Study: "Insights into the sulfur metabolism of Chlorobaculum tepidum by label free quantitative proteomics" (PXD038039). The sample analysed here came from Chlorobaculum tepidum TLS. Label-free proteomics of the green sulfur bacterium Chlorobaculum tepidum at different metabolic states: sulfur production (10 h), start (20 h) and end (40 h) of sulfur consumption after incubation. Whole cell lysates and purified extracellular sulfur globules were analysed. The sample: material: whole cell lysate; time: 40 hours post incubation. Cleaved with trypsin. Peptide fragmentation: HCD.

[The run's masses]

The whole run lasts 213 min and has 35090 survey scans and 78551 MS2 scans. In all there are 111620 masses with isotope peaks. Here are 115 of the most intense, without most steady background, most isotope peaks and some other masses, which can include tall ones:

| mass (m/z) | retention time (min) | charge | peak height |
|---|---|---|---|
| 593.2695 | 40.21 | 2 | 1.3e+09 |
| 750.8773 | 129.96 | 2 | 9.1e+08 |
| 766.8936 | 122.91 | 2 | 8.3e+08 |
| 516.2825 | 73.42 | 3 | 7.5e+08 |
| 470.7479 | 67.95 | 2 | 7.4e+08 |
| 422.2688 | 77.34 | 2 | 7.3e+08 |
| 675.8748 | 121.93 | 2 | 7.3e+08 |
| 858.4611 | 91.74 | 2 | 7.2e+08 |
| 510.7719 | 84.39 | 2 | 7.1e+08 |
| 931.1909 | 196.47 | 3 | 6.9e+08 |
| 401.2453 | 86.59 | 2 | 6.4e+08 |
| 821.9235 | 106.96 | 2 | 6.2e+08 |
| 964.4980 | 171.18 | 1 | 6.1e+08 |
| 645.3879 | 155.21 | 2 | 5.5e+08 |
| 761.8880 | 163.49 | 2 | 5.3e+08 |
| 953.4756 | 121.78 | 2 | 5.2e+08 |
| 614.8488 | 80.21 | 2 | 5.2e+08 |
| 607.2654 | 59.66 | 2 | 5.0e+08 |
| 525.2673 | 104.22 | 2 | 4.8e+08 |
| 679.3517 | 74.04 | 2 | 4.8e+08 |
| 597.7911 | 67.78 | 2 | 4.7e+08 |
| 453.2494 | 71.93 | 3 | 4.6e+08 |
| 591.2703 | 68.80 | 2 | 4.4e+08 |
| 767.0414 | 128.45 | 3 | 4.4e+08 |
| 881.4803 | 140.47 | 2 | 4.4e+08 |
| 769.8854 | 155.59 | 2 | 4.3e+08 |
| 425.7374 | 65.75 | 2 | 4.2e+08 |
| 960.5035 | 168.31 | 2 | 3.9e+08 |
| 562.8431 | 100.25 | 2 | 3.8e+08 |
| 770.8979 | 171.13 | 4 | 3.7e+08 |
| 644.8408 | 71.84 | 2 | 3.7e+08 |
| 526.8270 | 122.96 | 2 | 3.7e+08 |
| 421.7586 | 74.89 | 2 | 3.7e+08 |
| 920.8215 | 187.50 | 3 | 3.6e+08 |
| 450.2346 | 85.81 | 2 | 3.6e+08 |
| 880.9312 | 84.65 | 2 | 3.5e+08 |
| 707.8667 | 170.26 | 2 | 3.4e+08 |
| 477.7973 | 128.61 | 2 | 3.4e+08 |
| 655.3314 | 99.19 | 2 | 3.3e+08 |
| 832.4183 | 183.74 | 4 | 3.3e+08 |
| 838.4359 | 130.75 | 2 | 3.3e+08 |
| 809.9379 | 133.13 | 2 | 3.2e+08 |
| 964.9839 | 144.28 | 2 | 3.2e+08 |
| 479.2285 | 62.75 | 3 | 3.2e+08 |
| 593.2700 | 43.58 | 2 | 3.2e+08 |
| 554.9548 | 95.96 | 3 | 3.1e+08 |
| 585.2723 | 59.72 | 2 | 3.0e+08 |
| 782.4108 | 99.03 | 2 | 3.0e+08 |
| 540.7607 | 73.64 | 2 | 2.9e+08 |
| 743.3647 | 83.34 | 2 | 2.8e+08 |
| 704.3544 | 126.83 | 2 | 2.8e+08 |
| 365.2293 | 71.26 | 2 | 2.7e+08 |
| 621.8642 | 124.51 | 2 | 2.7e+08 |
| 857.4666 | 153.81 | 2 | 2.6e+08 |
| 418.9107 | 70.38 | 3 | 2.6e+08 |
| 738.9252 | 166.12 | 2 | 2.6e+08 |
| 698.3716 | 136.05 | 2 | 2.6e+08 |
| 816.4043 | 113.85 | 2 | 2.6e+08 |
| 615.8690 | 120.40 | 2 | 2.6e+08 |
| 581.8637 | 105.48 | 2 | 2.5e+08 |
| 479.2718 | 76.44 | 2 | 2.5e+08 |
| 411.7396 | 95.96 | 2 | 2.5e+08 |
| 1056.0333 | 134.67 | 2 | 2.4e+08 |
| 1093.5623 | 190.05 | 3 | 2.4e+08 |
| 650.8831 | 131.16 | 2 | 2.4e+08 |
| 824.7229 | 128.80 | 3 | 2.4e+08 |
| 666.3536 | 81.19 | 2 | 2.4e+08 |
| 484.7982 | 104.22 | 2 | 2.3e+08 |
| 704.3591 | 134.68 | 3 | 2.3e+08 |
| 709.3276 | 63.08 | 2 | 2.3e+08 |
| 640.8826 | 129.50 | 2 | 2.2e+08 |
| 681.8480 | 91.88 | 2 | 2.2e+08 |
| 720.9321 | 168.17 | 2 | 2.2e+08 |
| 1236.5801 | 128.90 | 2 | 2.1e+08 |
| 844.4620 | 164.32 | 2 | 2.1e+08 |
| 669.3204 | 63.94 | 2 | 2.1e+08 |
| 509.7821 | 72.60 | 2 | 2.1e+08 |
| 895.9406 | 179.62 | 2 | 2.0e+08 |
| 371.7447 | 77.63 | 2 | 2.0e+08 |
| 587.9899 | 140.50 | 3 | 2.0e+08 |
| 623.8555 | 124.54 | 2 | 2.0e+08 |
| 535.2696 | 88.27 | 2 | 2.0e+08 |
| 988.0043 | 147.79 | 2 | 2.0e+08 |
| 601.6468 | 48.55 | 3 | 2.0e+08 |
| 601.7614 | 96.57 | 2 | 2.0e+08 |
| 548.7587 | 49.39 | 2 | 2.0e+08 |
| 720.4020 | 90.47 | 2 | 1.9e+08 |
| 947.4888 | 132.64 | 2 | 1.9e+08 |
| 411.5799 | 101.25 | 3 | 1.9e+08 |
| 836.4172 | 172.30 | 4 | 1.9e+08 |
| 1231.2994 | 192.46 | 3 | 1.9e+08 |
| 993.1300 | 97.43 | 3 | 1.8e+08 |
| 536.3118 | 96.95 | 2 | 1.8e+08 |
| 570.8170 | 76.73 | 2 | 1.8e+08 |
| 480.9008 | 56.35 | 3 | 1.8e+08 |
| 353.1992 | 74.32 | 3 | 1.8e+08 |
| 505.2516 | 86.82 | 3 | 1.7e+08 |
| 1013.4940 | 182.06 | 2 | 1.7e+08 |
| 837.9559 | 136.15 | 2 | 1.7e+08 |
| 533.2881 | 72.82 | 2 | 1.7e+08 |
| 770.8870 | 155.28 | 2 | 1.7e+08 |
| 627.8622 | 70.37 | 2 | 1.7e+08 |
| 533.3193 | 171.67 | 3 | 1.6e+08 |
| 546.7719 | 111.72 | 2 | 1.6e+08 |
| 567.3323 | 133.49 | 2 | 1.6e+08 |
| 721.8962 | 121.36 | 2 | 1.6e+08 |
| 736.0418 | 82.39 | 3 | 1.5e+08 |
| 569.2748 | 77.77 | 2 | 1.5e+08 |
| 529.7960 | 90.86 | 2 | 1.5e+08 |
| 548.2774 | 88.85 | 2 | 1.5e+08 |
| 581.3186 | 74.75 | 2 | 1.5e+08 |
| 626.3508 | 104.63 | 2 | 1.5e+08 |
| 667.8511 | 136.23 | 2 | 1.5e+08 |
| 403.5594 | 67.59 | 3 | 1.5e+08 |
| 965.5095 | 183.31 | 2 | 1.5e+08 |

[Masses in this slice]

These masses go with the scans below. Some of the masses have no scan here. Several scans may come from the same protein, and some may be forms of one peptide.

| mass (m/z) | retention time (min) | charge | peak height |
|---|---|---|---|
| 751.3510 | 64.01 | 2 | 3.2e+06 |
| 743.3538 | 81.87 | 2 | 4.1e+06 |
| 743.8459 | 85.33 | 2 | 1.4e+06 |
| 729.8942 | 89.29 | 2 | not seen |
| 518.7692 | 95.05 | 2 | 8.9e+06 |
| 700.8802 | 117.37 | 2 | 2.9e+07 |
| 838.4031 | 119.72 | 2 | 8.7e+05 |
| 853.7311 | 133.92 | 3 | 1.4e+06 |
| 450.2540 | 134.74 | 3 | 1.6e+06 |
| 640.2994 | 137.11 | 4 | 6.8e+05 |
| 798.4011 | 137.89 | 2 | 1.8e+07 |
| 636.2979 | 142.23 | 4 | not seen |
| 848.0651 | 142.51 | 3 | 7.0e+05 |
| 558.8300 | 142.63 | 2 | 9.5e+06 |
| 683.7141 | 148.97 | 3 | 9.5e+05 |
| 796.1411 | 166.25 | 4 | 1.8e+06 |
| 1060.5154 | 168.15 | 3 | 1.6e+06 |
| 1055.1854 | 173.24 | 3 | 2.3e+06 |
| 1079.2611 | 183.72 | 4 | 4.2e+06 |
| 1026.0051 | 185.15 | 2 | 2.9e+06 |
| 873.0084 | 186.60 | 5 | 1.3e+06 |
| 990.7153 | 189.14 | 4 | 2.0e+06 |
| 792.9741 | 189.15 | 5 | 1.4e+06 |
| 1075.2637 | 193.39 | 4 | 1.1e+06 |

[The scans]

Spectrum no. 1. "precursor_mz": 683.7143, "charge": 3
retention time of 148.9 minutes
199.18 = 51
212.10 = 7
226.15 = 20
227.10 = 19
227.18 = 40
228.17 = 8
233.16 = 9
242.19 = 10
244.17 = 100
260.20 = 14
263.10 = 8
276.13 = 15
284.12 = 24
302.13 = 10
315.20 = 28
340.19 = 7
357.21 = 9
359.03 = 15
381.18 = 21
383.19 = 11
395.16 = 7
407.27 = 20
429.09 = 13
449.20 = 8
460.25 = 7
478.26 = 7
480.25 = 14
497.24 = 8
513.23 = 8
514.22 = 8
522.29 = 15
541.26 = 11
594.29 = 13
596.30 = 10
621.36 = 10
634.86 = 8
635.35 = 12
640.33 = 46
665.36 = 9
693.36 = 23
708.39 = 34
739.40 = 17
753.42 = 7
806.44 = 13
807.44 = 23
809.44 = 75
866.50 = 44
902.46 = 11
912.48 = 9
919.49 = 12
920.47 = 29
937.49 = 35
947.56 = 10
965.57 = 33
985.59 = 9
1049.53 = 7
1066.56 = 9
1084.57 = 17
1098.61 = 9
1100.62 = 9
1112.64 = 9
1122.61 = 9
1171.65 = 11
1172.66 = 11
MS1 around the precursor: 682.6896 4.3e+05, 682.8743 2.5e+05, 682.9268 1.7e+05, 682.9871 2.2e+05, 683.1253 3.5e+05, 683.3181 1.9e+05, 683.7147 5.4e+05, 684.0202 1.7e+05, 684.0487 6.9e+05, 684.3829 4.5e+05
Possible sequences:
#1 ILVKEGPEVFQTSVDFIK | 99%
Source protein: Hydrolase, haloacid dehalogenase-like family (CT1315, Q8KCU5)
Matched peaks: 809.44 y7+, 199.18 a2+, 866.50 b8+, 227.18 b2+, 937.49 y8+, 708.39 y6+, 965.57 b9+, 920.47 y8-NH3+, 284.12 internal EGP, 407.27 y3+, 227.10 internal PE, 1084.57 y9+, 276.13 internal FQ, 522.29 y4+, 260.20 y2+, 919.49 y8-H2O+, 383.19 internal GPEV, 302.13 internal SVD, 947.56 b9-H2O+, 621.36 y5+, 242.19 y2-H2O+, 1112.64 b10+, 357.21 internal VKE, 1066.56 y9-H2O+, 228.17 internal VK, 449.20 internal SVDF, 263.10 internal DF, 460.25 y8-H2O++

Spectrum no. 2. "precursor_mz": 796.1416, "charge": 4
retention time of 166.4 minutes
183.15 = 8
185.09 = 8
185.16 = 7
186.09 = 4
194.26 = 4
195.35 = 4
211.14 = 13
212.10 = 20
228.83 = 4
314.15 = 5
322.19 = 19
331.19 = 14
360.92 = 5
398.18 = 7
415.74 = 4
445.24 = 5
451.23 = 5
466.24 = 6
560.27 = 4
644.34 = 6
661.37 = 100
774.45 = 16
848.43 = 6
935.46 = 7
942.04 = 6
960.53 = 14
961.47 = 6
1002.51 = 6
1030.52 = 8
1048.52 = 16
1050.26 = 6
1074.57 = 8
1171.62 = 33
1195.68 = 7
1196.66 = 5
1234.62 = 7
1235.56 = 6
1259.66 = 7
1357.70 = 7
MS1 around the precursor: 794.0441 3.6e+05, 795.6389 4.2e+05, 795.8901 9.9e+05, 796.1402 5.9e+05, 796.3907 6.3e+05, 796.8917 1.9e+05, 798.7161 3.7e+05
Possible sequences:
#1 LPSEVHGQTVWNNDM[Oxidation]VNAPNWLPIEFR with an M+2 precursor | 80%
#2 anything else | 20%
Source protein: Hydrolase, haloacid dehalogenase-like family (CT1315, Q8KCU5), if the peptide is right
Matched peaks: 661.37 y5+, 1171.62 y9+, 212.10 internal PN, 322.19 y2+, 774.45 y6+, 331.19 y5++, 960.53 y7+, 211.14 b2+, 1074.57 y8+, 183.15 a2+, 185.09 internal PS, 1030.52 b10-H2O+, 1234.62 b11+, 398.18 internal PNW, 961.47 y24+++, 644.34 y5-NH3+, 848.43 b8+, 466.24 b9-H2O++, 451.23 y3+, 186.09 internal GQ

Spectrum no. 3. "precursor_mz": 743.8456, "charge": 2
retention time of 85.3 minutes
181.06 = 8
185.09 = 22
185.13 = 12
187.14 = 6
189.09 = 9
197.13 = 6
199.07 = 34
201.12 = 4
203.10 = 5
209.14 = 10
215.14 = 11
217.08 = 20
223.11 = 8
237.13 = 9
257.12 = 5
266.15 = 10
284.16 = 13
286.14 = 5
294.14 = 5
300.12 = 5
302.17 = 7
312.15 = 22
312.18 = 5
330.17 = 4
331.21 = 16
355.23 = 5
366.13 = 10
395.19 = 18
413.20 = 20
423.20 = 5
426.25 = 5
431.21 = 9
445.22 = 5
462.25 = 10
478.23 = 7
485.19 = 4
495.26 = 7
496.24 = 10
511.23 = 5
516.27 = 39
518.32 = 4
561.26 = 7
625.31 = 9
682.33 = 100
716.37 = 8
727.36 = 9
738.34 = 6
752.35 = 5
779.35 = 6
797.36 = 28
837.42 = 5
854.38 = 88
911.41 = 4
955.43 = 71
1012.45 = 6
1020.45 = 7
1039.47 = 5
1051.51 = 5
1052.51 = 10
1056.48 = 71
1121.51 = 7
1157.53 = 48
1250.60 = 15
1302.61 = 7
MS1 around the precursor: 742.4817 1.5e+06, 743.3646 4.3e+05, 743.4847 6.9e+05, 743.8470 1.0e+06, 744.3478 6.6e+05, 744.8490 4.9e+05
Possible sequences:
#1 ESLTTTGN[Deamidated]GYMGVR | 99%
Source protein: Hydrolase, haloacid dehalogenase-like family (CT1315, Q8KCU5)
Matched peaks: 682.33 y6+, 854.38 y8+, 1056.48 y10+, 955.43 y9+, 1157.53 y11+, 199.07 b2-H2O+, 797.36 y7+, 185.09 internal TT-H2O, 312.15 b3-H2O+, 217.08 b2+, 413.20 b4-H2O+, 331.21 y3+, 215.14 internal LT, 462.25 y4+, 625.31 y5+, 431.21 b4+, 189.09 a2+, 302.17 a3+, 187.14 internal LT-CO, 197.13 internal LT-H2O, 203.10 internal TT, 445.22 y4-NH3+, 330.17 b3+, 201.12 internal SL

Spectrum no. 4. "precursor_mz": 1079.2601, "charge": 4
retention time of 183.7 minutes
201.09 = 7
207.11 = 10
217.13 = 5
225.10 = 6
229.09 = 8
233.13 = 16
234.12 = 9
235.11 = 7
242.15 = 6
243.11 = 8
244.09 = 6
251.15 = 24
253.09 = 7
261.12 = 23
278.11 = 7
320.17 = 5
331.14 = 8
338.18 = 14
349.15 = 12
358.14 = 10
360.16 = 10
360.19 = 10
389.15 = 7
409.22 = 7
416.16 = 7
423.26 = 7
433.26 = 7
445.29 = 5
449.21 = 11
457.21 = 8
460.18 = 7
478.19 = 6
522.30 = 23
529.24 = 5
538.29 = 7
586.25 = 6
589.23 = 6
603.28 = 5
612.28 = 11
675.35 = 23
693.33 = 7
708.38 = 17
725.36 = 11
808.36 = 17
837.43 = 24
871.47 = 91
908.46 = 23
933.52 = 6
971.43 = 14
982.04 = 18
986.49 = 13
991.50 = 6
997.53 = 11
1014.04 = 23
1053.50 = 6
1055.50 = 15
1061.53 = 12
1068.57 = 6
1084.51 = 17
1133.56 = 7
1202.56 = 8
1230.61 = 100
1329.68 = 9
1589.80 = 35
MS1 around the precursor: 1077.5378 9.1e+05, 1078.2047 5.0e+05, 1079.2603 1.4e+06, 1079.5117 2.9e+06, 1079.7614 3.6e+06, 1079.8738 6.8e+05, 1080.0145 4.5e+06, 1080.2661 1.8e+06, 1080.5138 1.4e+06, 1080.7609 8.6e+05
Possible sequences:
#1 IHSLAWEAM[Oxidation]FNSFLQNYAEVNNEPYVPFDPVHDYLK | 90%
Source protein: Hydrolase, haloacid dehalogenase-like family (CT1315, Q8KCU5)
Matched peaks: 1230.61 y10+, 871.47 y7+, 1589.80 y13+, 837.43 b7+, 251.15 b2+, 261.12 internal PY, 522.30 b5+, 908.46 b8+, 675.35 y5+, 708.38 b6+, 233.13 internal PY-CO, 1055.50 b9+, 338.18 b3+, 986.49 y8+, 349.15 internal FNS, 449.21 internal DPVH, 725.36 internal PVHDYL, 612.28 internal PVHDY, 207.11 internal SF-CO, 360.19 internal PYV, 360.16 internal PFD, 358.14 internal NNE, 1329.68 y11+, 229.09 internal NN, 457.21 internal EVNN, 331.14 internal FNS-H2O, 243.11 internal QN, 1202.56 b10+, 538.29 y4+, 423.26 y3+, 278.11 internal NY, 253.09 internal HD, 235.11 internal SF, 433.26 b4-H2O+, 1133.56 y9+, 409.22 internal HSLA, 416.16 internal HDY, 201.09 internal EA, 225.10 internal HS, 991.50 b9-CH4SO+, 244.09 internal NE, 478.19 internal NYAE, 242.15 internal LQ, 217.13 b4-H2O++, 529.24 internal HDYL, 320.17 b3-H2O+

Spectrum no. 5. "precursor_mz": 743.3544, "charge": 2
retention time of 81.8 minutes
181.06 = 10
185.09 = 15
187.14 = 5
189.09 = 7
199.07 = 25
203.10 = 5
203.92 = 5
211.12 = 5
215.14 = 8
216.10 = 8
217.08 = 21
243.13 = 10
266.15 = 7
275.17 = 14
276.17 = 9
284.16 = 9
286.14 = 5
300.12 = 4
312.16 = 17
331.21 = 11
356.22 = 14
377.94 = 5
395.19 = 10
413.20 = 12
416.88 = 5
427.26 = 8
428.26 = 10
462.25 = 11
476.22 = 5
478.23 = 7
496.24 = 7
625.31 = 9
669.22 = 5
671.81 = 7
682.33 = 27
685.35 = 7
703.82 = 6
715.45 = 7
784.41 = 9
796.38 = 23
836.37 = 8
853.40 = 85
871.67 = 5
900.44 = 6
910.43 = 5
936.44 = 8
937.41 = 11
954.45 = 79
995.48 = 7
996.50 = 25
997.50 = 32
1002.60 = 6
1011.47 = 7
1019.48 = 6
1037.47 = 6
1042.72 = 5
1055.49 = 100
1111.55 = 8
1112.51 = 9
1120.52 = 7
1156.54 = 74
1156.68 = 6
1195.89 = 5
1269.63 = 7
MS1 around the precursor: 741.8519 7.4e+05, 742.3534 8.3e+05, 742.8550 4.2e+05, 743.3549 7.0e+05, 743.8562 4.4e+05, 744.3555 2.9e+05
Compared with scan 3, this peptide measures about 0.98 Da lighter. Shared peaks include scan 3's b2+, y3+, y4+, y5+ and y6+. Moved by the same mass: scan 3's y7+ to 796.38, y8+ to 853.40, y9+ to 954.45, y10+ to 1055.49, y11+ to 1156.54.
Possible sequences:
#1 ESLTTTGNGYMGVR | 99%
Source protein: Hydrolase, haloacid dehalogenase-like family (CT1315, Q8KCU5)
Matched peaks: 1055.49 y10+, 853.40 y8+, 954.45 y9+, 1156.54 y11+, 682.33 y6+, 199.07 b2-H2O+, 796.38 y7+, 217.08 b2+, 312.16 b3-H2O+, 185.09 internal TT-H2O, 413.20 b4-H2O+, 462.25 y4+, 331.21 y3+, 937.41 y9-NH3+, 625.31 y5+, 936.44 y9-H2O+, 836.37 y8-NH3+, 215.14 internal LT, 189.09 a2+, 1269.63 y12+, 1037.47 y10-H2O+, 203.10 internal TT, 187.14 internal LT-CO

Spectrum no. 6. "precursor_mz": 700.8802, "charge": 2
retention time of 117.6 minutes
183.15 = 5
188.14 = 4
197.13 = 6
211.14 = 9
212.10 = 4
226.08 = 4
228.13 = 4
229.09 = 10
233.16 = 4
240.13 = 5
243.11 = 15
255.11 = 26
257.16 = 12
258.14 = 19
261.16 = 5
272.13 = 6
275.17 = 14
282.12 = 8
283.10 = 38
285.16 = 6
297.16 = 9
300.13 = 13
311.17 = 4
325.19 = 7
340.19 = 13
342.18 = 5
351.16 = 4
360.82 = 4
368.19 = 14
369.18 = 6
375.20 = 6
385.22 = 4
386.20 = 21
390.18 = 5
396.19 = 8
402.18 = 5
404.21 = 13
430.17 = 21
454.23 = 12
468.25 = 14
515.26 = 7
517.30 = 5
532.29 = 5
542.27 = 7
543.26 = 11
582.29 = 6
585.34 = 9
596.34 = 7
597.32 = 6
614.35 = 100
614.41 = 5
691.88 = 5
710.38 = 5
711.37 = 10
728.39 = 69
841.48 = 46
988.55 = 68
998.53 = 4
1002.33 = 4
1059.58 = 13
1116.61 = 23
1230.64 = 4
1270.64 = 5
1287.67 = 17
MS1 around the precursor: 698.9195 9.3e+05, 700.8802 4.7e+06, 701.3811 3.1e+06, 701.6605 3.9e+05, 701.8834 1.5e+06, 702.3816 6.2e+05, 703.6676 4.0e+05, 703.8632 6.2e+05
Possible sequences:
#1 IGNGAFINPLEQK | 99%
Source protein: Hydrolase, haloacid dehalogenase-like family (CT1315, Q8KCU5)
Matched peaks: 614.35 y5+, 728.39 y6+, 988.55 y8+, 841.48 y7+, 1116.61 y10+, 386.20 y3-H2O+, 258.14 y2-NH3+, 1287.67 y12+, 243.11 internal NGA, 468.25 internal PLEQ, 275.17 y2+, 1059.58 y9+, 340.19 internal PLE, 404.21 y3+, 300.13 internal GNGA, 454.23 internal NPLE, 257.16 a3+, 543.26 b6-NH3+, 229.09 internal GNG, 711.37 y6-NH3+, 211.14 internal PL, 396.19 b5-NH3+, 542.27 b6-H2O+, 325.19 internal INP, 596.34 y5-H2O+, 375.20 internal FIN, 285.16 b3+, 597.32 y5-NH3+, 342.18 b4+, 390.18 internal NGAF, 710.38 y6-H2O+, 517.30 y4+, 1270.64 y12-NH3+, 261.16 internal FI, 183.15 internal PL-CO, 691.88 prec-H2O++, 233.16 internal FI-CO, 1230.64 y11+, 212.10 internal NP, 228.13 internal IN

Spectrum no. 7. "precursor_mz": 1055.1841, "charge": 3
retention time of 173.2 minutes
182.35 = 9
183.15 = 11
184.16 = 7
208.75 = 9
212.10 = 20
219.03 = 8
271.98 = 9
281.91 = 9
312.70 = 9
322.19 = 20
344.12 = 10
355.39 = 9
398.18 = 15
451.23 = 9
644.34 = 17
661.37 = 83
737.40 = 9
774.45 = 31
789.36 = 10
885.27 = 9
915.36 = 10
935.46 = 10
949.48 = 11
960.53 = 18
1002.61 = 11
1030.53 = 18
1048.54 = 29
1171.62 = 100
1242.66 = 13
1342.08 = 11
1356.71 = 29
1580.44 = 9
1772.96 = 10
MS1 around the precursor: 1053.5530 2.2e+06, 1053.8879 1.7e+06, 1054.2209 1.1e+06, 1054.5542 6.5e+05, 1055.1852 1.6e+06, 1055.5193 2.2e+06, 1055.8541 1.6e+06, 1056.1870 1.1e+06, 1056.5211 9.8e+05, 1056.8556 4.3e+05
Possible sequences:
#1 LPSEVHGQTVWNNDMVNAPNWLPIEFR | 90%
Source protein: Hydrolase, haloacid dehalogenase-like family (CT1315, Q8KCU5)
Matched peaks: 1171.62 y9+, 661.37 y5+, 774.45 y6+, 1048.54 b10+, 1356.71 y11+, 212.10 internal PN, 322.19 y2+, 960.53 y7+, 1030.53 b10-H2O+, 644.34 y5-NH3+, 398.18 internal PNW, 1242.66 y10+, 183.15 a2+, 949.48 b9+, 344.12 internal NND, 789.36 b14++, 451.23 y3+

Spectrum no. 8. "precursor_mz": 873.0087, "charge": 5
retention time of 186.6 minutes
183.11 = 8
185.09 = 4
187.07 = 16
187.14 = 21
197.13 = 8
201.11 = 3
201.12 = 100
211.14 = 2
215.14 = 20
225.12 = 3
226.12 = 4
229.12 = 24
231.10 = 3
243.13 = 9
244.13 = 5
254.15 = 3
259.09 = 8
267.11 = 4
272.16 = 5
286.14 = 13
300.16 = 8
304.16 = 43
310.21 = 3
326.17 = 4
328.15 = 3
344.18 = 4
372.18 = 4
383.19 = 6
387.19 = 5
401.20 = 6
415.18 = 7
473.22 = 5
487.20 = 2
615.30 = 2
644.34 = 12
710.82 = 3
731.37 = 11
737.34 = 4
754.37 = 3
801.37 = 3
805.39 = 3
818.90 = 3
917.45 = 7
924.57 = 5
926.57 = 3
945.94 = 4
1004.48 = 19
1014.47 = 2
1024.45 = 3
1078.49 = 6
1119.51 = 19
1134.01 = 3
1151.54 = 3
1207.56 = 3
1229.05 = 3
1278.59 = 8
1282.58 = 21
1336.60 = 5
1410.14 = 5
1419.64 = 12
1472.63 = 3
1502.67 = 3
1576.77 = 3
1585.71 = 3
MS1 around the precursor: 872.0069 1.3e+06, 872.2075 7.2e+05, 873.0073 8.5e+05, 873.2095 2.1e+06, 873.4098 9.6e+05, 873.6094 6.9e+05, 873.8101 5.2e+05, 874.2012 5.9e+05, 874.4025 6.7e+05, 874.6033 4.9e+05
Possible sequences:
#1 DLGEITIEEIDKWFDTGLEHEGWNLHYDSWSPKDER with an M+1 precursor | 90%
Source protein: Hydrolase, haloacid dehalogenase-like family (CT1315, Q8KCU5)
Matched peaks: 201.12 a2+, 304.16 y2+, 229.12 b2+, 1282.58 y10+, 187.14 internal IT-CO, 215.14 internal IT, 1004.48 y8+, 1119.51 y9+, 187.07 internal GE, 286.14 b3+, 644.34 y5+, 1419.64 y11+, 731.37 y6+, 243.13 internal EI, 197.13 internal IT-H2O, 300.16 internal LGE, 259.09 internal EE, 1278.59 y21++, 415.18 b4+, 917.45 y7+, 1078.49 y17++, 401.20 internal GEIT, 272.16 internal TGL, 244.13 internal DK, 387.19 a4+, 473.22 internal TIEE, 344.18 internal EIT, 326.17 internal EIT-H2O, 372.18 internal IEE, 185.09 internal SP, 267.11 internal EH, 1502.67 y24++, 225.12 internal EI-H2O, 231.10 internal EE-CO, 254.15 internal TGL-H2O, 1134.01 y18-H2O++, 487.20 internal EGWN

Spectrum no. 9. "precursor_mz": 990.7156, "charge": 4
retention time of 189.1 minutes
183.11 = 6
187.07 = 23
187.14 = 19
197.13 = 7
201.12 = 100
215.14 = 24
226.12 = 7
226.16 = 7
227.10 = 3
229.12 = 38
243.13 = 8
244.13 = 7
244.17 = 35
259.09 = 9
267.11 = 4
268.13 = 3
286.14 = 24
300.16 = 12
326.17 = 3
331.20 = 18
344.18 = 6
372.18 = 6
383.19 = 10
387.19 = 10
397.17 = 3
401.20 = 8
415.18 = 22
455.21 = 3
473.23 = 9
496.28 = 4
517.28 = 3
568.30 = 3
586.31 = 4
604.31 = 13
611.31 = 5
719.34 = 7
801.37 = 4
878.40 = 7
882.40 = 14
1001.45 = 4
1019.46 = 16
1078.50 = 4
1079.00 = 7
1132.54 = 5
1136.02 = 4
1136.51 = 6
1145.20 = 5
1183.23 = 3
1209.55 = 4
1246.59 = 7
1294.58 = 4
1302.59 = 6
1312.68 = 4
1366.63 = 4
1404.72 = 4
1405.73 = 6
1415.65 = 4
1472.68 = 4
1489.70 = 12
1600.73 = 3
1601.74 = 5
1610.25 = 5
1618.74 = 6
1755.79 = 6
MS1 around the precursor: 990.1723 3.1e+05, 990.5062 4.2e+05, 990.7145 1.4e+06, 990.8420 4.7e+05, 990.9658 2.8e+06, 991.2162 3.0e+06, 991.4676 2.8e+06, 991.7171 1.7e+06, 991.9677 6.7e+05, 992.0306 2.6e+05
Possible sequences:
#1 DLGEITIEEIDKWFDTGLEHEGWNLHYDSWSPK | 99%
Source protein: Hydrolase, haloacid dehalogenase-like family (CT1315, Q8KCU5)
Matched peaks: 201.12 a2+, 229.12 b2+, 244.17 y2+, 286.14 b3+, 215.14 internal IT, 187.07 internal GE, 415.18 b4+, 187.14 internal IT-CO, 331.20 y3+, 1019.46 y8+, 882.40 y7+, 604.31 y5+, 300.16 internal LGE, 1489.70 y12+, 387.19 a4+, 259.09 internal EE, 473.23 internal TIEE, 401.20 internal GEIT, 243.13 internal EI, 226.16 y2-H2O+, 244.13 internal DK, 1079.00 y18++ M+1, 1246.59 y10+, 719.34 y6+, 197.13 internal IT-H2O, 878.40 y14++, 1618.74 y13+, 372.18 internal IEE, 1136.51 y19++ M+1, 1755.79 y14+, 1302.59 y21++, 344.18 internal EIT, 1132.54 y9+, 1601.74 y13-H2O+ M+1, 611.31 b6-H2O+, 1209.55 y20++, 267.11 internal EH, 586.31 y5-H2O+, 1415.65 y11-NH3+, 1366.63 y22++, 1001.45 y8-H2O+, 1078.50 y18++, 1136.02 y19++, 1472.68 y12-NH3+, 1600.73 y13-H2O+, 326.17 internal EIT-H2O, 268.13 b3-H2O+, 397.17 b4-H2O+, 517.28 y4+

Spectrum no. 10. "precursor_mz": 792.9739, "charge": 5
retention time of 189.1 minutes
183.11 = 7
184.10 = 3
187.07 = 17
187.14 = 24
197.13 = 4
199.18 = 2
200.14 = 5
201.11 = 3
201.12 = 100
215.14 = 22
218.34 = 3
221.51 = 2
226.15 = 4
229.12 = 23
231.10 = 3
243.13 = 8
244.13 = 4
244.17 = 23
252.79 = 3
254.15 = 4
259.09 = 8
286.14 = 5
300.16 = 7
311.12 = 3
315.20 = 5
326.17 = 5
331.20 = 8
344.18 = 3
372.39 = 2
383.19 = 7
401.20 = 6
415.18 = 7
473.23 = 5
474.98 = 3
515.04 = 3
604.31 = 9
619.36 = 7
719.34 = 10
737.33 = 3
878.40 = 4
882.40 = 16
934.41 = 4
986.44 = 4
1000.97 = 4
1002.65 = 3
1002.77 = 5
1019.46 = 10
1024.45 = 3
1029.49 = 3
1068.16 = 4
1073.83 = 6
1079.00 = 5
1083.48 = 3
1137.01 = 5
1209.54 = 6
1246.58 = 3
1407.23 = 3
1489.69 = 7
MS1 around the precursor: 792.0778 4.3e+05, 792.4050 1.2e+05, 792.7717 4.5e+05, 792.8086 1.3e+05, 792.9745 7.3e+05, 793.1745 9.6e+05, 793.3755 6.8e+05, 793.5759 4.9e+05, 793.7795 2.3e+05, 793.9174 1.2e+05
Possible sequences:
#1 DLGEITIEEIDKWFDTGLEHEGWNLHYDSWSPK with an M+1 precursor | 90%
Source protein: Hydrolase, haloacid dehalogenase-like family (CT1315, Q8KCU5)
Matched peaks: 201.12 a2+, 187.14 internal IT-CO, 244.17 y2+, 229.12 b2+, 215.14 internal IT, 187.07 internal GE, 882.40 y7+, 719.34 y6+, 1019.46 y8+, 604.31 y5+, 243.13 internal EI, 259.09 internal EE, 331.20 y3+, 1489.69 y12+, 300.16 internal LGE, 415.18 b4+, 1209.54 y20++, 401.20 internal GEIT, 473.23 internal TIEE, 326.17 internal EIT-H2O, 286.14 b3+, 244.13 internal DK, 226.15 y2-H2O+, 878.40 y14++, 934.41 y15-NH3++, 197.13 internal IT-H2O, 1246.58 y10+, 231.10 internal EE-CO, 344.18 internal EIT

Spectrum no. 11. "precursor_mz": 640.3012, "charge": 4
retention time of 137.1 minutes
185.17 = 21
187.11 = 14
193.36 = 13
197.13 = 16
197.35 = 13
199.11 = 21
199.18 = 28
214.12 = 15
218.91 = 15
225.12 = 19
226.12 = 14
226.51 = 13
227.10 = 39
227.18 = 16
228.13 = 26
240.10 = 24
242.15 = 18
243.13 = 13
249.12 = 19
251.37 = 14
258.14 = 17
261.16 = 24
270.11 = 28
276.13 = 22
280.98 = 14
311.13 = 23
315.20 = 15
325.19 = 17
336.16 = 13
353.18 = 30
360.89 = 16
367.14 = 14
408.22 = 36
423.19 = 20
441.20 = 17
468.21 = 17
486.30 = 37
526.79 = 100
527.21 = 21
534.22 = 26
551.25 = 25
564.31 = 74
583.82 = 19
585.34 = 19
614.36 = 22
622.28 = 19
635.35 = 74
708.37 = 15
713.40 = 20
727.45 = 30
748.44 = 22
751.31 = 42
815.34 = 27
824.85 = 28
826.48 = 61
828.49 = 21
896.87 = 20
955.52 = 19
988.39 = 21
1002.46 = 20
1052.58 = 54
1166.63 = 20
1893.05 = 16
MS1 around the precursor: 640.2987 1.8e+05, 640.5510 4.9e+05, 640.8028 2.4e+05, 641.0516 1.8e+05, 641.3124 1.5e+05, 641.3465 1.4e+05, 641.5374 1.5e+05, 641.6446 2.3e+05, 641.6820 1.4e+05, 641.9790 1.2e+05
Possible sequences:
#1 GAFESGM[Oxidation]TSAHHYPGTYLAGVFNK | 90%
Source protein: Hydrolase, haloacid dehalogenase-like family (CT1315, Q8KCU5)
Matched peaks: 564.31 y5+, 635.35 y6+, 408.22 y3+, 815.34 b16-H2O++, 228.13 internal AGV, 261.16 y2+, 276.13 b3+, 748.44 y7+, 1166.63 y11+, 896.87 b17-H2O++, 583.82 y11++, 242.15 internal LAG

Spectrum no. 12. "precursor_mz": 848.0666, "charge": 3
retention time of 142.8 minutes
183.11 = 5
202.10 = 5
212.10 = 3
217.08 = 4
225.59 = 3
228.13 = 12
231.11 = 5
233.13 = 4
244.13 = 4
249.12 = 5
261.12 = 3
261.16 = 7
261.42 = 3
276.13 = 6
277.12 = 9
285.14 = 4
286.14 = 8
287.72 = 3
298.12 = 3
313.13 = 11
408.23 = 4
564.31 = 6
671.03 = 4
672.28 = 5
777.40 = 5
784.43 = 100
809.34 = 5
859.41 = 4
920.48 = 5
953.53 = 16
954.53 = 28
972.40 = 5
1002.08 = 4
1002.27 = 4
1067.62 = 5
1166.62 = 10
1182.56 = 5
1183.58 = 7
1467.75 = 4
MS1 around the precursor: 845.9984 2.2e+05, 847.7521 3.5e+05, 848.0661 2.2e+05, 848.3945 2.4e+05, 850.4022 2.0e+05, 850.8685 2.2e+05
Relative to scan 11, the neutral mass is about 16.00 Da lighter. Recurring here: scan 11's b3+, y2+, y3+, y5+ and y11+.
Possible sequences:
#1 GAFESGMTSAHHYPGTYLAGVFNK | 60%
#2 anything else | 40%
Source protein: Hydrolase, haloacid dehalogenase-like family (CT1315, Q8KCU5), if the peptide is right
Matched peaks: 1166.62 y11+, 261.16 y2+, 564.31 y5+, 276.13 b3+, 408.23 y3+, 244.13 y2-NH3+

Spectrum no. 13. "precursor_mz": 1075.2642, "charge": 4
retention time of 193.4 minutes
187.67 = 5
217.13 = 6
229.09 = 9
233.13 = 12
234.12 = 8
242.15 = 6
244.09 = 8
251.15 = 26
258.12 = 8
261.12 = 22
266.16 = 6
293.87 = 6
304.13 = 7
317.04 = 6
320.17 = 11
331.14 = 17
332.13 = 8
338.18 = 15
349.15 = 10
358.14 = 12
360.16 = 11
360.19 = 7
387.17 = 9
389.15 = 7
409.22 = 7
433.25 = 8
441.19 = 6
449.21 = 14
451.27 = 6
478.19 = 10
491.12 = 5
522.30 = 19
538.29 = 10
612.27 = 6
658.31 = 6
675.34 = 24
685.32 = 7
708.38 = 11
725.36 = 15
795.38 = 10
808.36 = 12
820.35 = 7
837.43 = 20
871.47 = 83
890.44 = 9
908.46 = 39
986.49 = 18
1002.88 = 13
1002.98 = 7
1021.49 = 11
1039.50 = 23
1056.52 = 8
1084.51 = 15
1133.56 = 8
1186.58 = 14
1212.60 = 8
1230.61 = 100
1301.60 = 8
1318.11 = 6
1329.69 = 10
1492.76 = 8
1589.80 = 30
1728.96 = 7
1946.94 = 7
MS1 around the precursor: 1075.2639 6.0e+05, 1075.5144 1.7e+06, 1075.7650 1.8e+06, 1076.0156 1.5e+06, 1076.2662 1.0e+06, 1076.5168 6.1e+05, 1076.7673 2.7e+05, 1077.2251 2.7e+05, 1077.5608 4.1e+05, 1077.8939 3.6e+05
Relative to scan 4, the neutral mass is about 15.98 Da lighter. Recurring here: scan 4's y4+, y5+, y7+, y8+, y9+, y10+, y11+ and y13+. Shifted by that mass: scan 4's b9+ to 1039.50, b10+ to 1186.58.
Possible sequences:
#1 IHSLAWEAMFNSFLQNYAEVNNEPYVPFDPVHDYLK | 99%
Source protein: Hydrolase, haloacid dehalogenase-like family (CT1315, Q8KCU5)
Matched peaks: 1230.61 y10+, 871.47 y7+, 908.46 b8+, 1589.80 y13+, 251.15 b2+, 675.34 y5+, 1039.50 b9+, 261.12 internal PY, 837.43 b7+, 522.30 b5+, 986.49 y8+, 331.14 internal FNS-H2O, 338.18 b3+, 725.36 internal PVHDYL, 449.21 internal DPVH, 1186.58 b10+, 233.13 internal PY-CO, 358.14 internal NNE, 320.17 b3-H2O+, 360.16 internal PFD, 1021.49 b9-H2O+, 708.38 b6+, 1329.69 y11+, 349.15 internal FNS, 538.29 y4+, 478.19 internal NYAE, 890.44 b8-H2O+, 229.09 internal NN, 387.17 internal AWE, 1212.60 y10-H2O+, 332.13 internal EAM, 244.09 internal NE, 1133.56 y9+, 433.25 b4-H2O+, 258.12 internal AW, 1492.76 y12+, 1946.94 y16+, 360.19 internal PYV, 685.32 b12-H2O++, 409.22 internal HSLA, 658.31 y5-NH3+, 217.13 b4-H2O++, 612.27 internal PVHDY, 451.27 b4+, 242.15 internal LQ

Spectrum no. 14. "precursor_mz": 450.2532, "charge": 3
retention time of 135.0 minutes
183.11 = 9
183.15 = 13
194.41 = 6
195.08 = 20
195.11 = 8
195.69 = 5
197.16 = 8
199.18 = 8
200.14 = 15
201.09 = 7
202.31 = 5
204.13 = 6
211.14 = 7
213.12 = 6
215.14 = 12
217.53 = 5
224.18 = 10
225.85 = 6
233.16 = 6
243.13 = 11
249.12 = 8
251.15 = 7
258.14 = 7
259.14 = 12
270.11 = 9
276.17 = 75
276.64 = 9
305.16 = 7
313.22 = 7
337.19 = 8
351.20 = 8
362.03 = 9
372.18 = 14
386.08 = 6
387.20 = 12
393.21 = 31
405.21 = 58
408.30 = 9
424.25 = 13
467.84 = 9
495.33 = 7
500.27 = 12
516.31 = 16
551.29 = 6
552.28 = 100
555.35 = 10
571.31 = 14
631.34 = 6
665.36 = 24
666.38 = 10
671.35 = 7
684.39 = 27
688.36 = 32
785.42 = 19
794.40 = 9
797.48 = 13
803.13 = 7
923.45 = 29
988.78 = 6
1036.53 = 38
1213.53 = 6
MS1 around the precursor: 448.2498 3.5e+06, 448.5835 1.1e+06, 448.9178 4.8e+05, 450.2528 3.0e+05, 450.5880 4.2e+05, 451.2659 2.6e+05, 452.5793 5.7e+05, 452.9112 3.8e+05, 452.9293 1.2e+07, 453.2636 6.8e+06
Possible sequences:
#1 LAKLEELFETR | 99%
Source protein: Hydrolase, haloacid dehalogenase-like family (CT1315, Q8KCU5)
Matched peaks: 552.28 y4+, 276.17 y2+, 405.21 y3+, 1036.53 y8+, 923.45 y7+, 684.39 b6+, 665.36 y5+, 200.14 internal AK, 372.18 internal LEE, 797.48 b7+, 500.27 internal KLEE, 259.14 y2-NH3+, 387.20 y3-H2O+, 215.14 internal LE-CO, 243.13 internal LE, 666.38 b6-H2O+, 555.35 b5+, 276.64 y4++, 794.40 y6+, 408.30 b4-H2O+, 313.22 b3+

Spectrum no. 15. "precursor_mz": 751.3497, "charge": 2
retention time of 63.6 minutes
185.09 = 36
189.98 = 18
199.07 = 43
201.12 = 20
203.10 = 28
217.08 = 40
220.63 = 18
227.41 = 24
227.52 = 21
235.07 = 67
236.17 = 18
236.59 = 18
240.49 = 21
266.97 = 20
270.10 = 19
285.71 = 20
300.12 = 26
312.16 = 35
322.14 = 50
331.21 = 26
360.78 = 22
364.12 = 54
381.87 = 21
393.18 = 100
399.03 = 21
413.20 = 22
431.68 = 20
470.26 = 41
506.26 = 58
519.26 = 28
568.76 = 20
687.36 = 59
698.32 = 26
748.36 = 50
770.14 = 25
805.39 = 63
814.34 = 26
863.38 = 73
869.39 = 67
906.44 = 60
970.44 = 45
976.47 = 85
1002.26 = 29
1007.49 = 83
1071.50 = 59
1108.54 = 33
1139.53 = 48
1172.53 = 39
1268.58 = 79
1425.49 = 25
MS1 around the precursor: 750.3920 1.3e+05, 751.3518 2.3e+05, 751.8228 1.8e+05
Compared with scan 5, the neutral mass is about 15.99 Da heavier. Recurring here: scan 5's b2+ and y3+. Shifted by that mass: scan 5's y6+ to 698.32, y8+ to 869.39, y9+ to 970.44, y10+ to 1071.50, y11+ to 1172.53.
Possible sequences:
#1 ESLTTTGNGYM[Oxidation]GVR | 99%
Source protein: Hydrolase, haloacid dehalogenase-like family (CT1315, Q8KCU5)
Matched peaks: 1007.49 y10-CH4SO+, 1268.58 y12-NH3+, 869.39 y8+, 805.39 y8-CH4SO+, 906.44 y9-CH4SO+, 1071.50 y10+, 970.44 y9+, 199.07 b2-H2O+, 217.08 b2+, 1172.53 y11+, 312.16 b3-H2O+, 1108.54 y11-CH4SO+, 331.21 y3+, 698.32 y6+, 413.20 b4-H2O+
Probable second peptide in the scan: SM[Oxidation]EYIDQTTNER, 2+, precursor 751.83. Ions: 235.07 b2+, 364.12 b3+, 748.36 y6+, 863.38 y7+, 976.47 y8+, 1139.53 y9+

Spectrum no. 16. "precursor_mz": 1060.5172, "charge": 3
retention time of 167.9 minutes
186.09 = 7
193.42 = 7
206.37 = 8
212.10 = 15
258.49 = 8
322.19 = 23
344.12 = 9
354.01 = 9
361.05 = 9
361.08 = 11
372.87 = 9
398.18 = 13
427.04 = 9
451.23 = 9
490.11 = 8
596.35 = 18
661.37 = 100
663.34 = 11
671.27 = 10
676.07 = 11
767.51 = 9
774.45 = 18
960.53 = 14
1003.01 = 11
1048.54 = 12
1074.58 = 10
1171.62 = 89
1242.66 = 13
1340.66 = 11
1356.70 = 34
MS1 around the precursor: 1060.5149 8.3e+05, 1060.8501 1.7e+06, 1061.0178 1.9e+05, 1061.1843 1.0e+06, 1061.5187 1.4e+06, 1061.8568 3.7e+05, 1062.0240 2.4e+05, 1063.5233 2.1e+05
Against scan 7, the neutral mass is about 16.00 Da heavier. Recurring here: scan 7's y2+, y3+, y5+, y6+, y7+, y9+, y10+ and y11+.
Possible sequences:
#1 LPSEVHGQTVWNNDM[Oxidation]VNAPNWLPIEFR | 90%
Source protein: Hydrolase, haloacid dehalogenase-like family (CT1315, Q8KCU5)
Matched peaks: 661.37 y5+, 1171.62 y9+, 1356.70 y11+, 322.19 y2+, 774.45 y6+, 212.10 internal PN, 960.53 y7+, 1242.66 y10+, 398.18 internal PNW, 1048.54 b10+, 663.34 b6+, 1074.58 y8+, 344.12 internal NND, 451.23 y3+, 186.09 internal GQ

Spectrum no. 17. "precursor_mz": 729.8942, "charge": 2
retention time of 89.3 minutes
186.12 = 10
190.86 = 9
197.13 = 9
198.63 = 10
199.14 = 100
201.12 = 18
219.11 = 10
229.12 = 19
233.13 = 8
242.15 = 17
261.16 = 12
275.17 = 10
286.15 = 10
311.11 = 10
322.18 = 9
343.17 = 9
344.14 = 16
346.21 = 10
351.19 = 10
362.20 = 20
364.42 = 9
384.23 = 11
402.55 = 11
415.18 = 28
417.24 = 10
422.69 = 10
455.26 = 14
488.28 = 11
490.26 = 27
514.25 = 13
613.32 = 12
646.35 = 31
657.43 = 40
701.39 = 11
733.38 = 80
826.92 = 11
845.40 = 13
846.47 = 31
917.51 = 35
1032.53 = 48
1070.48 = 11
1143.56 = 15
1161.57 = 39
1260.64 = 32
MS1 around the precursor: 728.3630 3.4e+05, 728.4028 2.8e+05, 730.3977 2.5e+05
Possible sequences:
#1 VVVEDAISGVQAGSK | 99%
Source protein: Hydrolase, haloacid dehalogenase-like family (CT1315, Q8KCU5)
Matched peaks: 199.14 b2+, 733.38 y8+, 1032.53 y11+, 1161.57 y12+, 917.51 y10+, 1260.64 y13+, 646.35 y7+, 846.47 y9+, 415.18 internal VEDA, 490.26 y5+, 362.20 y4+, 229.12 internal VE, 201.12 internal IS, 344.14 internal VED, 1143.56 y12-H2O+, 613.32 b6+

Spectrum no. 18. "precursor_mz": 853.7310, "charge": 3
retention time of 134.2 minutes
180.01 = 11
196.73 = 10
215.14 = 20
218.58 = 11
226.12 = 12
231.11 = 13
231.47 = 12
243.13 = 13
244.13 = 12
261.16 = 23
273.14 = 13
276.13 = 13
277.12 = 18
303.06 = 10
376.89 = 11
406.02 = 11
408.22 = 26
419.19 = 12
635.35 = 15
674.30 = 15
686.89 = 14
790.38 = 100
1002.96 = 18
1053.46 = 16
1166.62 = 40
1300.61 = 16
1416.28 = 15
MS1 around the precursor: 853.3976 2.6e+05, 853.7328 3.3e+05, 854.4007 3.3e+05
Possible sequences:
#1 GAFESGM[Oxidation]TSAHHYPGTYLAGVFNK with an M+1 precursor | 60%
#2 anything else | 40%
Source protein: Hydrolase, haloacid dehalogenase-like family (CT1315, Q8KCU5), if the peptide is right
Matched peaks: 1166.62 y11+, 408.22 y3+, 261.16 y2+, 635.35 y6+, 276.13 b3+, 419.19 internal YPGT, 244.13 y2-NH3+

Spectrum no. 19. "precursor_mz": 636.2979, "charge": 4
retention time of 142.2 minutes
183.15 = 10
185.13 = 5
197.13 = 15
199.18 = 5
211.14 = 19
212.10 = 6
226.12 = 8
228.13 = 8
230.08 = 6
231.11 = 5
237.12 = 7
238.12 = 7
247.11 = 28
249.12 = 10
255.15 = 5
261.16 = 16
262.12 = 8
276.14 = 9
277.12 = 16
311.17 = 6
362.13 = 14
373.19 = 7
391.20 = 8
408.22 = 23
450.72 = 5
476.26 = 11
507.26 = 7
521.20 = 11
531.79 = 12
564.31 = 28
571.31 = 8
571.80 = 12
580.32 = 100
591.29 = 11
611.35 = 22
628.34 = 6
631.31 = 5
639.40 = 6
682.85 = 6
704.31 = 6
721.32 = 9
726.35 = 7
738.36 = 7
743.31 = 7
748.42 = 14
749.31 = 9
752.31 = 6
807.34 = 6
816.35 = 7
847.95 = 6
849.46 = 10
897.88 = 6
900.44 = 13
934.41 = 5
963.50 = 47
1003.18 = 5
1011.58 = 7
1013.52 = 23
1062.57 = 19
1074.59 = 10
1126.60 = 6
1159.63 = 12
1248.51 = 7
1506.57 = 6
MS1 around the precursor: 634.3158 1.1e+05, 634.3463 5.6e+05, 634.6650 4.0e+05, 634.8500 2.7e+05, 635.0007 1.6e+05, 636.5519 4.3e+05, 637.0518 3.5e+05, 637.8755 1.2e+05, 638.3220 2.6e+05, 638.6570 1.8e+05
Compared with scan 11, this peptide measures about 16.01 Da lighter. The peaks in common include scan 11's b3+, y2+, y3+ and y5+.
Possible sequences:
#1 GAFESGMTSAHHYPGTYLAGVFNK | 90%
Source protein: Hydrolase, haloacid dehalogenase-like family (CT1315, Q8KCU5)
Matched peaks: 564.31 y5+, 408.22 y3+, 261.16 y2+, 276.14 b3+, 391.20 y3-NH3+, 816.35 b16++, 897.88 b17++, 807.34 b16-H2O++

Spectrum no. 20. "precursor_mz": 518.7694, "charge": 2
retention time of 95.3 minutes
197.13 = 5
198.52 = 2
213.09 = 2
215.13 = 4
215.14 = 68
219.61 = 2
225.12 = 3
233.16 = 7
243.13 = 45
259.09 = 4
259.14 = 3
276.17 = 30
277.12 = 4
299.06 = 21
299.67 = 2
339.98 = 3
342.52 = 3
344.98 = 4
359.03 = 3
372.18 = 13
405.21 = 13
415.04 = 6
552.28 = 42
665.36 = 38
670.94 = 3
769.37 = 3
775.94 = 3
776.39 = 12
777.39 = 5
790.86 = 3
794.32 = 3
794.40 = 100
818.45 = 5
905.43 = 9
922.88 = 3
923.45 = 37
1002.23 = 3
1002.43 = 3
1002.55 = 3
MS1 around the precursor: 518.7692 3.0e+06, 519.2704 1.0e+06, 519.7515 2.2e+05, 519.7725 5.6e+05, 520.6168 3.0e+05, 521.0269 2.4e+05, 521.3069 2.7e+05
Against scan 14, this peptide measures about 312.21 Da lighter. Recurring here: scan 14's y2+, y3+, y4+, y5+, y6+ and y7+. Shifted by that mass: scan 14's b5+ to 243.13 (b2+ here), b6+ to 372.18 (b3+ here).
Possible sequences:
#1 LEELFETR | 99%
Source protein: Hydrolase, haloacid dehalogenase-like family (CT1315, Q8KCU5)
Matched peaks: 794.40 y6+, 215.14 a2+, 243.13 b2+, 552.28 y4+, 665.36 y5+, 923.45 y7+, 276.17 y2+, 405.21 y3+, 372.18 b3+, 776.39 y6-H2O+, 905.43 y7-H2O+, 277.12 internal FE, 259.09 internal EE, 225.12 b2-H2O+, 259.14 y2-NH3+

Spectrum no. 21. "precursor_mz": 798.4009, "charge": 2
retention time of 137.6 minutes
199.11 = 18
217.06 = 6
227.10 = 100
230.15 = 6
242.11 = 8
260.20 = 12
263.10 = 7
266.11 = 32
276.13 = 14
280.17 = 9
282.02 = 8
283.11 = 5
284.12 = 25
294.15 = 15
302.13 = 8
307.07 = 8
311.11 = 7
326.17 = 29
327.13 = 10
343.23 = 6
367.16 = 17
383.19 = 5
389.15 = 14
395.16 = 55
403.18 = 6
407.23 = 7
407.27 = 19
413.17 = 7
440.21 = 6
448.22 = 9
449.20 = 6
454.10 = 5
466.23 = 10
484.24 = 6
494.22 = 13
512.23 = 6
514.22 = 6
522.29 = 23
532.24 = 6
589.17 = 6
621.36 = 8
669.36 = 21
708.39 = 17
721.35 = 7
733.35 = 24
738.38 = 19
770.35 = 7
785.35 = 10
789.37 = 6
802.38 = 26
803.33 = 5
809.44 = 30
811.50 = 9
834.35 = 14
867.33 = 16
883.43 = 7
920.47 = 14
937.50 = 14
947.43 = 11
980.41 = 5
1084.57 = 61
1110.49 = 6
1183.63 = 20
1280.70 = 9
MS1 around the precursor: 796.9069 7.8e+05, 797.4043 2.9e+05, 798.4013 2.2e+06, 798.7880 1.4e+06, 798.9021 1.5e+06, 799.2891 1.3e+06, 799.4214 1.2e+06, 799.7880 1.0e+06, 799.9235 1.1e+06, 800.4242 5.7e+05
Compared with scan 1, this peptide measures about 453.33 Da lighter. Shared peaks include scan 1's y2+, y3+, y4+, y5+, y6+, y7+, y8+ and y9+. Shifted by that mass: that scan's b8+ to 413.17 (b4+ here), b9+ to 512.23 (b5+ here).
Possible sequences:
#1 EGPEVFQTSVDFIK | 99%
Source protein: Hydrolase, haloacid dehalogenase-like family (CT1315, Q8KCU5)
Matched peaks: 1084.57 y9+, 395.16 b4-H2O+, 266.11 b3-H2O+, 809.44 y7+, 326.17 internal PEV, 284.12 b3+, 522.29 y4+, 1183.63 y10+, 407.27 y3+, 708.39 y6+, 937.50 y8+, 920.47 y8-NH3+, 494.22 b5-H2O+, 260.20 y2+, 621.36 y5+, 302.13 internal SVD, 413.17 b4+, 512.23 b5+, 403.18 internal TSVD, 449.20 internal SVDF, 484.24 a5+, 383.19 internal GPEV

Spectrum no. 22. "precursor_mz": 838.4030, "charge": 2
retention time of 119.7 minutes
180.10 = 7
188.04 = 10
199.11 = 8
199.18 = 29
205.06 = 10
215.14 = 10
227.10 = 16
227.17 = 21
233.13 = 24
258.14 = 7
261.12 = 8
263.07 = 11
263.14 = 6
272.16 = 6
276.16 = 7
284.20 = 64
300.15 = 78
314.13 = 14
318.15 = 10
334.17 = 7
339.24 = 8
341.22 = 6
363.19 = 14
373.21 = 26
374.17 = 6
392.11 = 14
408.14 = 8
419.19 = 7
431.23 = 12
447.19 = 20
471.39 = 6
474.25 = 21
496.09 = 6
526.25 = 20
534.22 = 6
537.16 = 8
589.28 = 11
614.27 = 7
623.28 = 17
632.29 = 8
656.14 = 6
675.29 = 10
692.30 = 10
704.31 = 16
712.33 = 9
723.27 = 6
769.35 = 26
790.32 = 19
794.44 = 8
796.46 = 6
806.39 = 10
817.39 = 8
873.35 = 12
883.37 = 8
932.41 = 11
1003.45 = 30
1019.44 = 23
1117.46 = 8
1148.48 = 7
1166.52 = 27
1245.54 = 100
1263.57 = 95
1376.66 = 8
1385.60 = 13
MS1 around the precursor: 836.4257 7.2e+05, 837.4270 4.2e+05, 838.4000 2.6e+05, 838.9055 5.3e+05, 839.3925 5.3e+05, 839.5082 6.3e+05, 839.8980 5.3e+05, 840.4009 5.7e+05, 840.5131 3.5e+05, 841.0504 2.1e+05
Possible sequences:
#1 GIEIPYGELDDTPEK | 99%
Source protein: Hydrolase, haloacid dehalogenase-like family (CT1315, Q8KCU5)
Matched peaks: 1263.57 y11+, 300.15 b3+, 1003.45 y9+, 1166.52 y10+, 373.21 y3+, 233.13 internal PY-CO, 474.25 y4+, 447.19 internal PYGE, 227.10 internal PE, 704.31 y6+, 314.13 internal DTP, 589.28 y5+, 675.29 internal PYGELD, 1376.66 y12+, 817.39 y7+, 261.12 internal PY, 632.29 y11++, 199.11 internal TP, 276.16 y2+, 258.14 y2-H2O+, 272.16 a3+
Probable second peptide in the scan: LLGM[Oxidation]PESYGWYSEK, 2+, precursor 838.38. Ions: 227.17 b2+, 284.20 b3+, 363.19 y3+, 431.23 b4+, 526.25 y4+, 712.33 y5+, 769.35 y6+, 932.41 y7+, 1019.44 y8+, 1148.48 y9+, 1245.54 y10+

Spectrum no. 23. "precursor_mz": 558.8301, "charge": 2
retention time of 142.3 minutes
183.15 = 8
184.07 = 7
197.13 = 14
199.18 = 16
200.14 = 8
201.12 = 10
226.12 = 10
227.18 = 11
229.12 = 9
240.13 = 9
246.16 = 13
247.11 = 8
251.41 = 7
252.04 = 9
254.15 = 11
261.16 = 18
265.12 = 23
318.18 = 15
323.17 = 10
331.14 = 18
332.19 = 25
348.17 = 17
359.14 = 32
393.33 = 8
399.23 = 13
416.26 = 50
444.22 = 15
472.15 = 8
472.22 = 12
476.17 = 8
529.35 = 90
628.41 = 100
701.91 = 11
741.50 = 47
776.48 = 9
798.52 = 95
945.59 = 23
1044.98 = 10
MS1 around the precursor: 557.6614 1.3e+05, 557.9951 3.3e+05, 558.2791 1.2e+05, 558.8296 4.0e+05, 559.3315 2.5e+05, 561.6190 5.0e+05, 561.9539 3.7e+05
Possible sequences:
#1 GNFGLVLGIAR | 99%
Source protein: Hydrolase, haloacid dehalogenase-like family (CT1315, Q8KCU5)
Matched peaks: 628.41 y6+, 798.52 y8+, 529.35 y5+, 416.26 y4+, 741.50 y7+, 359.14 b4-NH3+, 945.59 y9+, 318.18 internal FGL, 399.23 y4-NH3+, 246.16 y2+, 472.22 b5-NH3+

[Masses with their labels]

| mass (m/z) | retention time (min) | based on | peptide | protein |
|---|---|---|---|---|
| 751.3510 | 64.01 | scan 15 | ESLTTTGNGYM[Oxidation]GVR | Hydrolase, haloacid dehalogenase-like family (Q8KCU5) |
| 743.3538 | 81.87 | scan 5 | ESLTTTGNGYMGVR | Hydrolase, haloacid dehalogenase-like family (Q8KCU5) |
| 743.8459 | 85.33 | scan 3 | ESLTTTGN[Deamidated]GYMGVR | Hydrolase, haloacid dehalogenase-like family (Q8KCU5) |
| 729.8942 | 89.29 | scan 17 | VVVEDAISGVQAGSK | Hydrolase, haloacid dehalogenase-like family (Q8KCU5) |
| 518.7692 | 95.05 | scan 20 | LEELFETR | Hydrolase, haloacid dehalogenase-like family (Q8KCU5) |
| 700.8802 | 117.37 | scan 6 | IGNGAFINPLEQK | Hydrolase, haloacid dehalogenase-like family (Q8KCU5) |
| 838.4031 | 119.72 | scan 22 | GIEIPYGELDDTPEK | Hydrolase, haloacid dehalogenase-like family (Q8KCU5) |
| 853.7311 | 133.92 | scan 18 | GAFESGM[Oxidation]TSAHHYPGTYLAGVFNK with an M+1 precursor (uncertain) | Hydrolase, haloacid dehalogenase-like family (Q8KCU5), if the peptide is right |
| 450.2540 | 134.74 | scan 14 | LAKLEELFETR | Hydrolase, haloacid dehalogenase-like family (Q8KCU5) |
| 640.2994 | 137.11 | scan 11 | GAFESGM[Oxidation]TSAHHYPGTYLAGVFNK | Hydrolase, haloacid dehalogenase-like family (Q8KCU5) |
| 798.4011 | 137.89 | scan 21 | EGPEVFQTSVDFIK | Hydrolase, haloacid dehalogenase-like family (Q8KCU5) |
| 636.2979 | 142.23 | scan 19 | GAFESGMTSAHHYPGTYLAGVFNK | Hydrolase, haloacid dehalogenase-like family (Q8KCU5) |
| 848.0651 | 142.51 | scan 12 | GAFESGMTSAHHYPGTYLAGVFNK (uncertain) | Hydrolase, haloacid dehalogenase-like family (Q8KCU5), if the peptide is right |
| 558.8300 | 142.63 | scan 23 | GNFGLVLGIAR | Hydrolase, haloacid dehalogenase-like family (Q8KCU5) |
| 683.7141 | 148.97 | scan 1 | ILVKEGPEVFQTSVDFIK | Hydrolase, haloacid dehalogenase-like family (Q8KCU5) |
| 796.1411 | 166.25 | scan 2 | LPSEVHGQTVWNNDM[Oxidation]VNAPNWLPIEFR with an M+2 precursor (uncertain) | Hydrolase, haloacid dehalogenase-like family (Q8KCU5), if the peptide is right |
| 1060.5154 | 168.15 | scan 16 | LPSEVHGQTVWNNDM[Oxidation]VNAPNWLPIEFR | Hydrolase, haloacid dehalogenase-like family (Q8KCU5) |
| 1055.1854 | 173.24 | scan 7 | LPSEVHGQTVWNNDMVNAPNWLPIEFR | Hydrolase, haloacid dehalogenase-like family (Q8KCU5) |
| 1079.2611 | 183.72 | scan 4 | IHSLAWEAM[Oxidation]FNSFLQNYAEVNNEPYVPFDPVHDYLK | Hydrolase, haloacid dehalogenase-like family (Q8KCU5) |
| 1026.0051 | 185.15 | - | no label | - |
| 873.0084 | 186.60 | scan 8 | DLGEITIEEIDKWFDTGLEHEGWNLHYDSWSPKDER with an M+1 precursor | Hydrolase, haloacid dehalogenase-like family (Q8KCU5) |
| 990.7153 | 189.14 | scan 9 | DLGEITIEEIDKWFDTGLEHEGWNLHYDSWSPK | Hydrolase, haloacid dehalogenase-like family (Q8KCU5) |
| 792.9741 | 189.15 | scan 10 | DLGEITIEEIDKWFDTGLEHEGWNLHYDSWSPK with an M+1 precursor | Hydrolase, haloacid dehalogenase-like family (Q8KCU5) |
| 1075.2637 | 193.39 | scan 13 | IHSLAWEAMFNSFLQNYAEVNNEPYVPFDPVHDYLK | Hydrolase, haloacid dehalogenase-like family (Q8KCU5) |

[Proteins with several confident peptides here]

- Scans 1, 3, 4, 5, 6, 7, 8, 9, 10, 11, 13, 14, 15, 16, 17, 19, 20, 21, 22 and 23: 14 peptides of Hydrolase, haloacid dehalogenase-like family (CT1315, Q8KCU5). These scans cover residues 22-57, 76-90, 107-124, 148-158, 193-218, 236-271 and 274-351 of its 1057 residues. Scans 2, 12 and 18 may belong here too.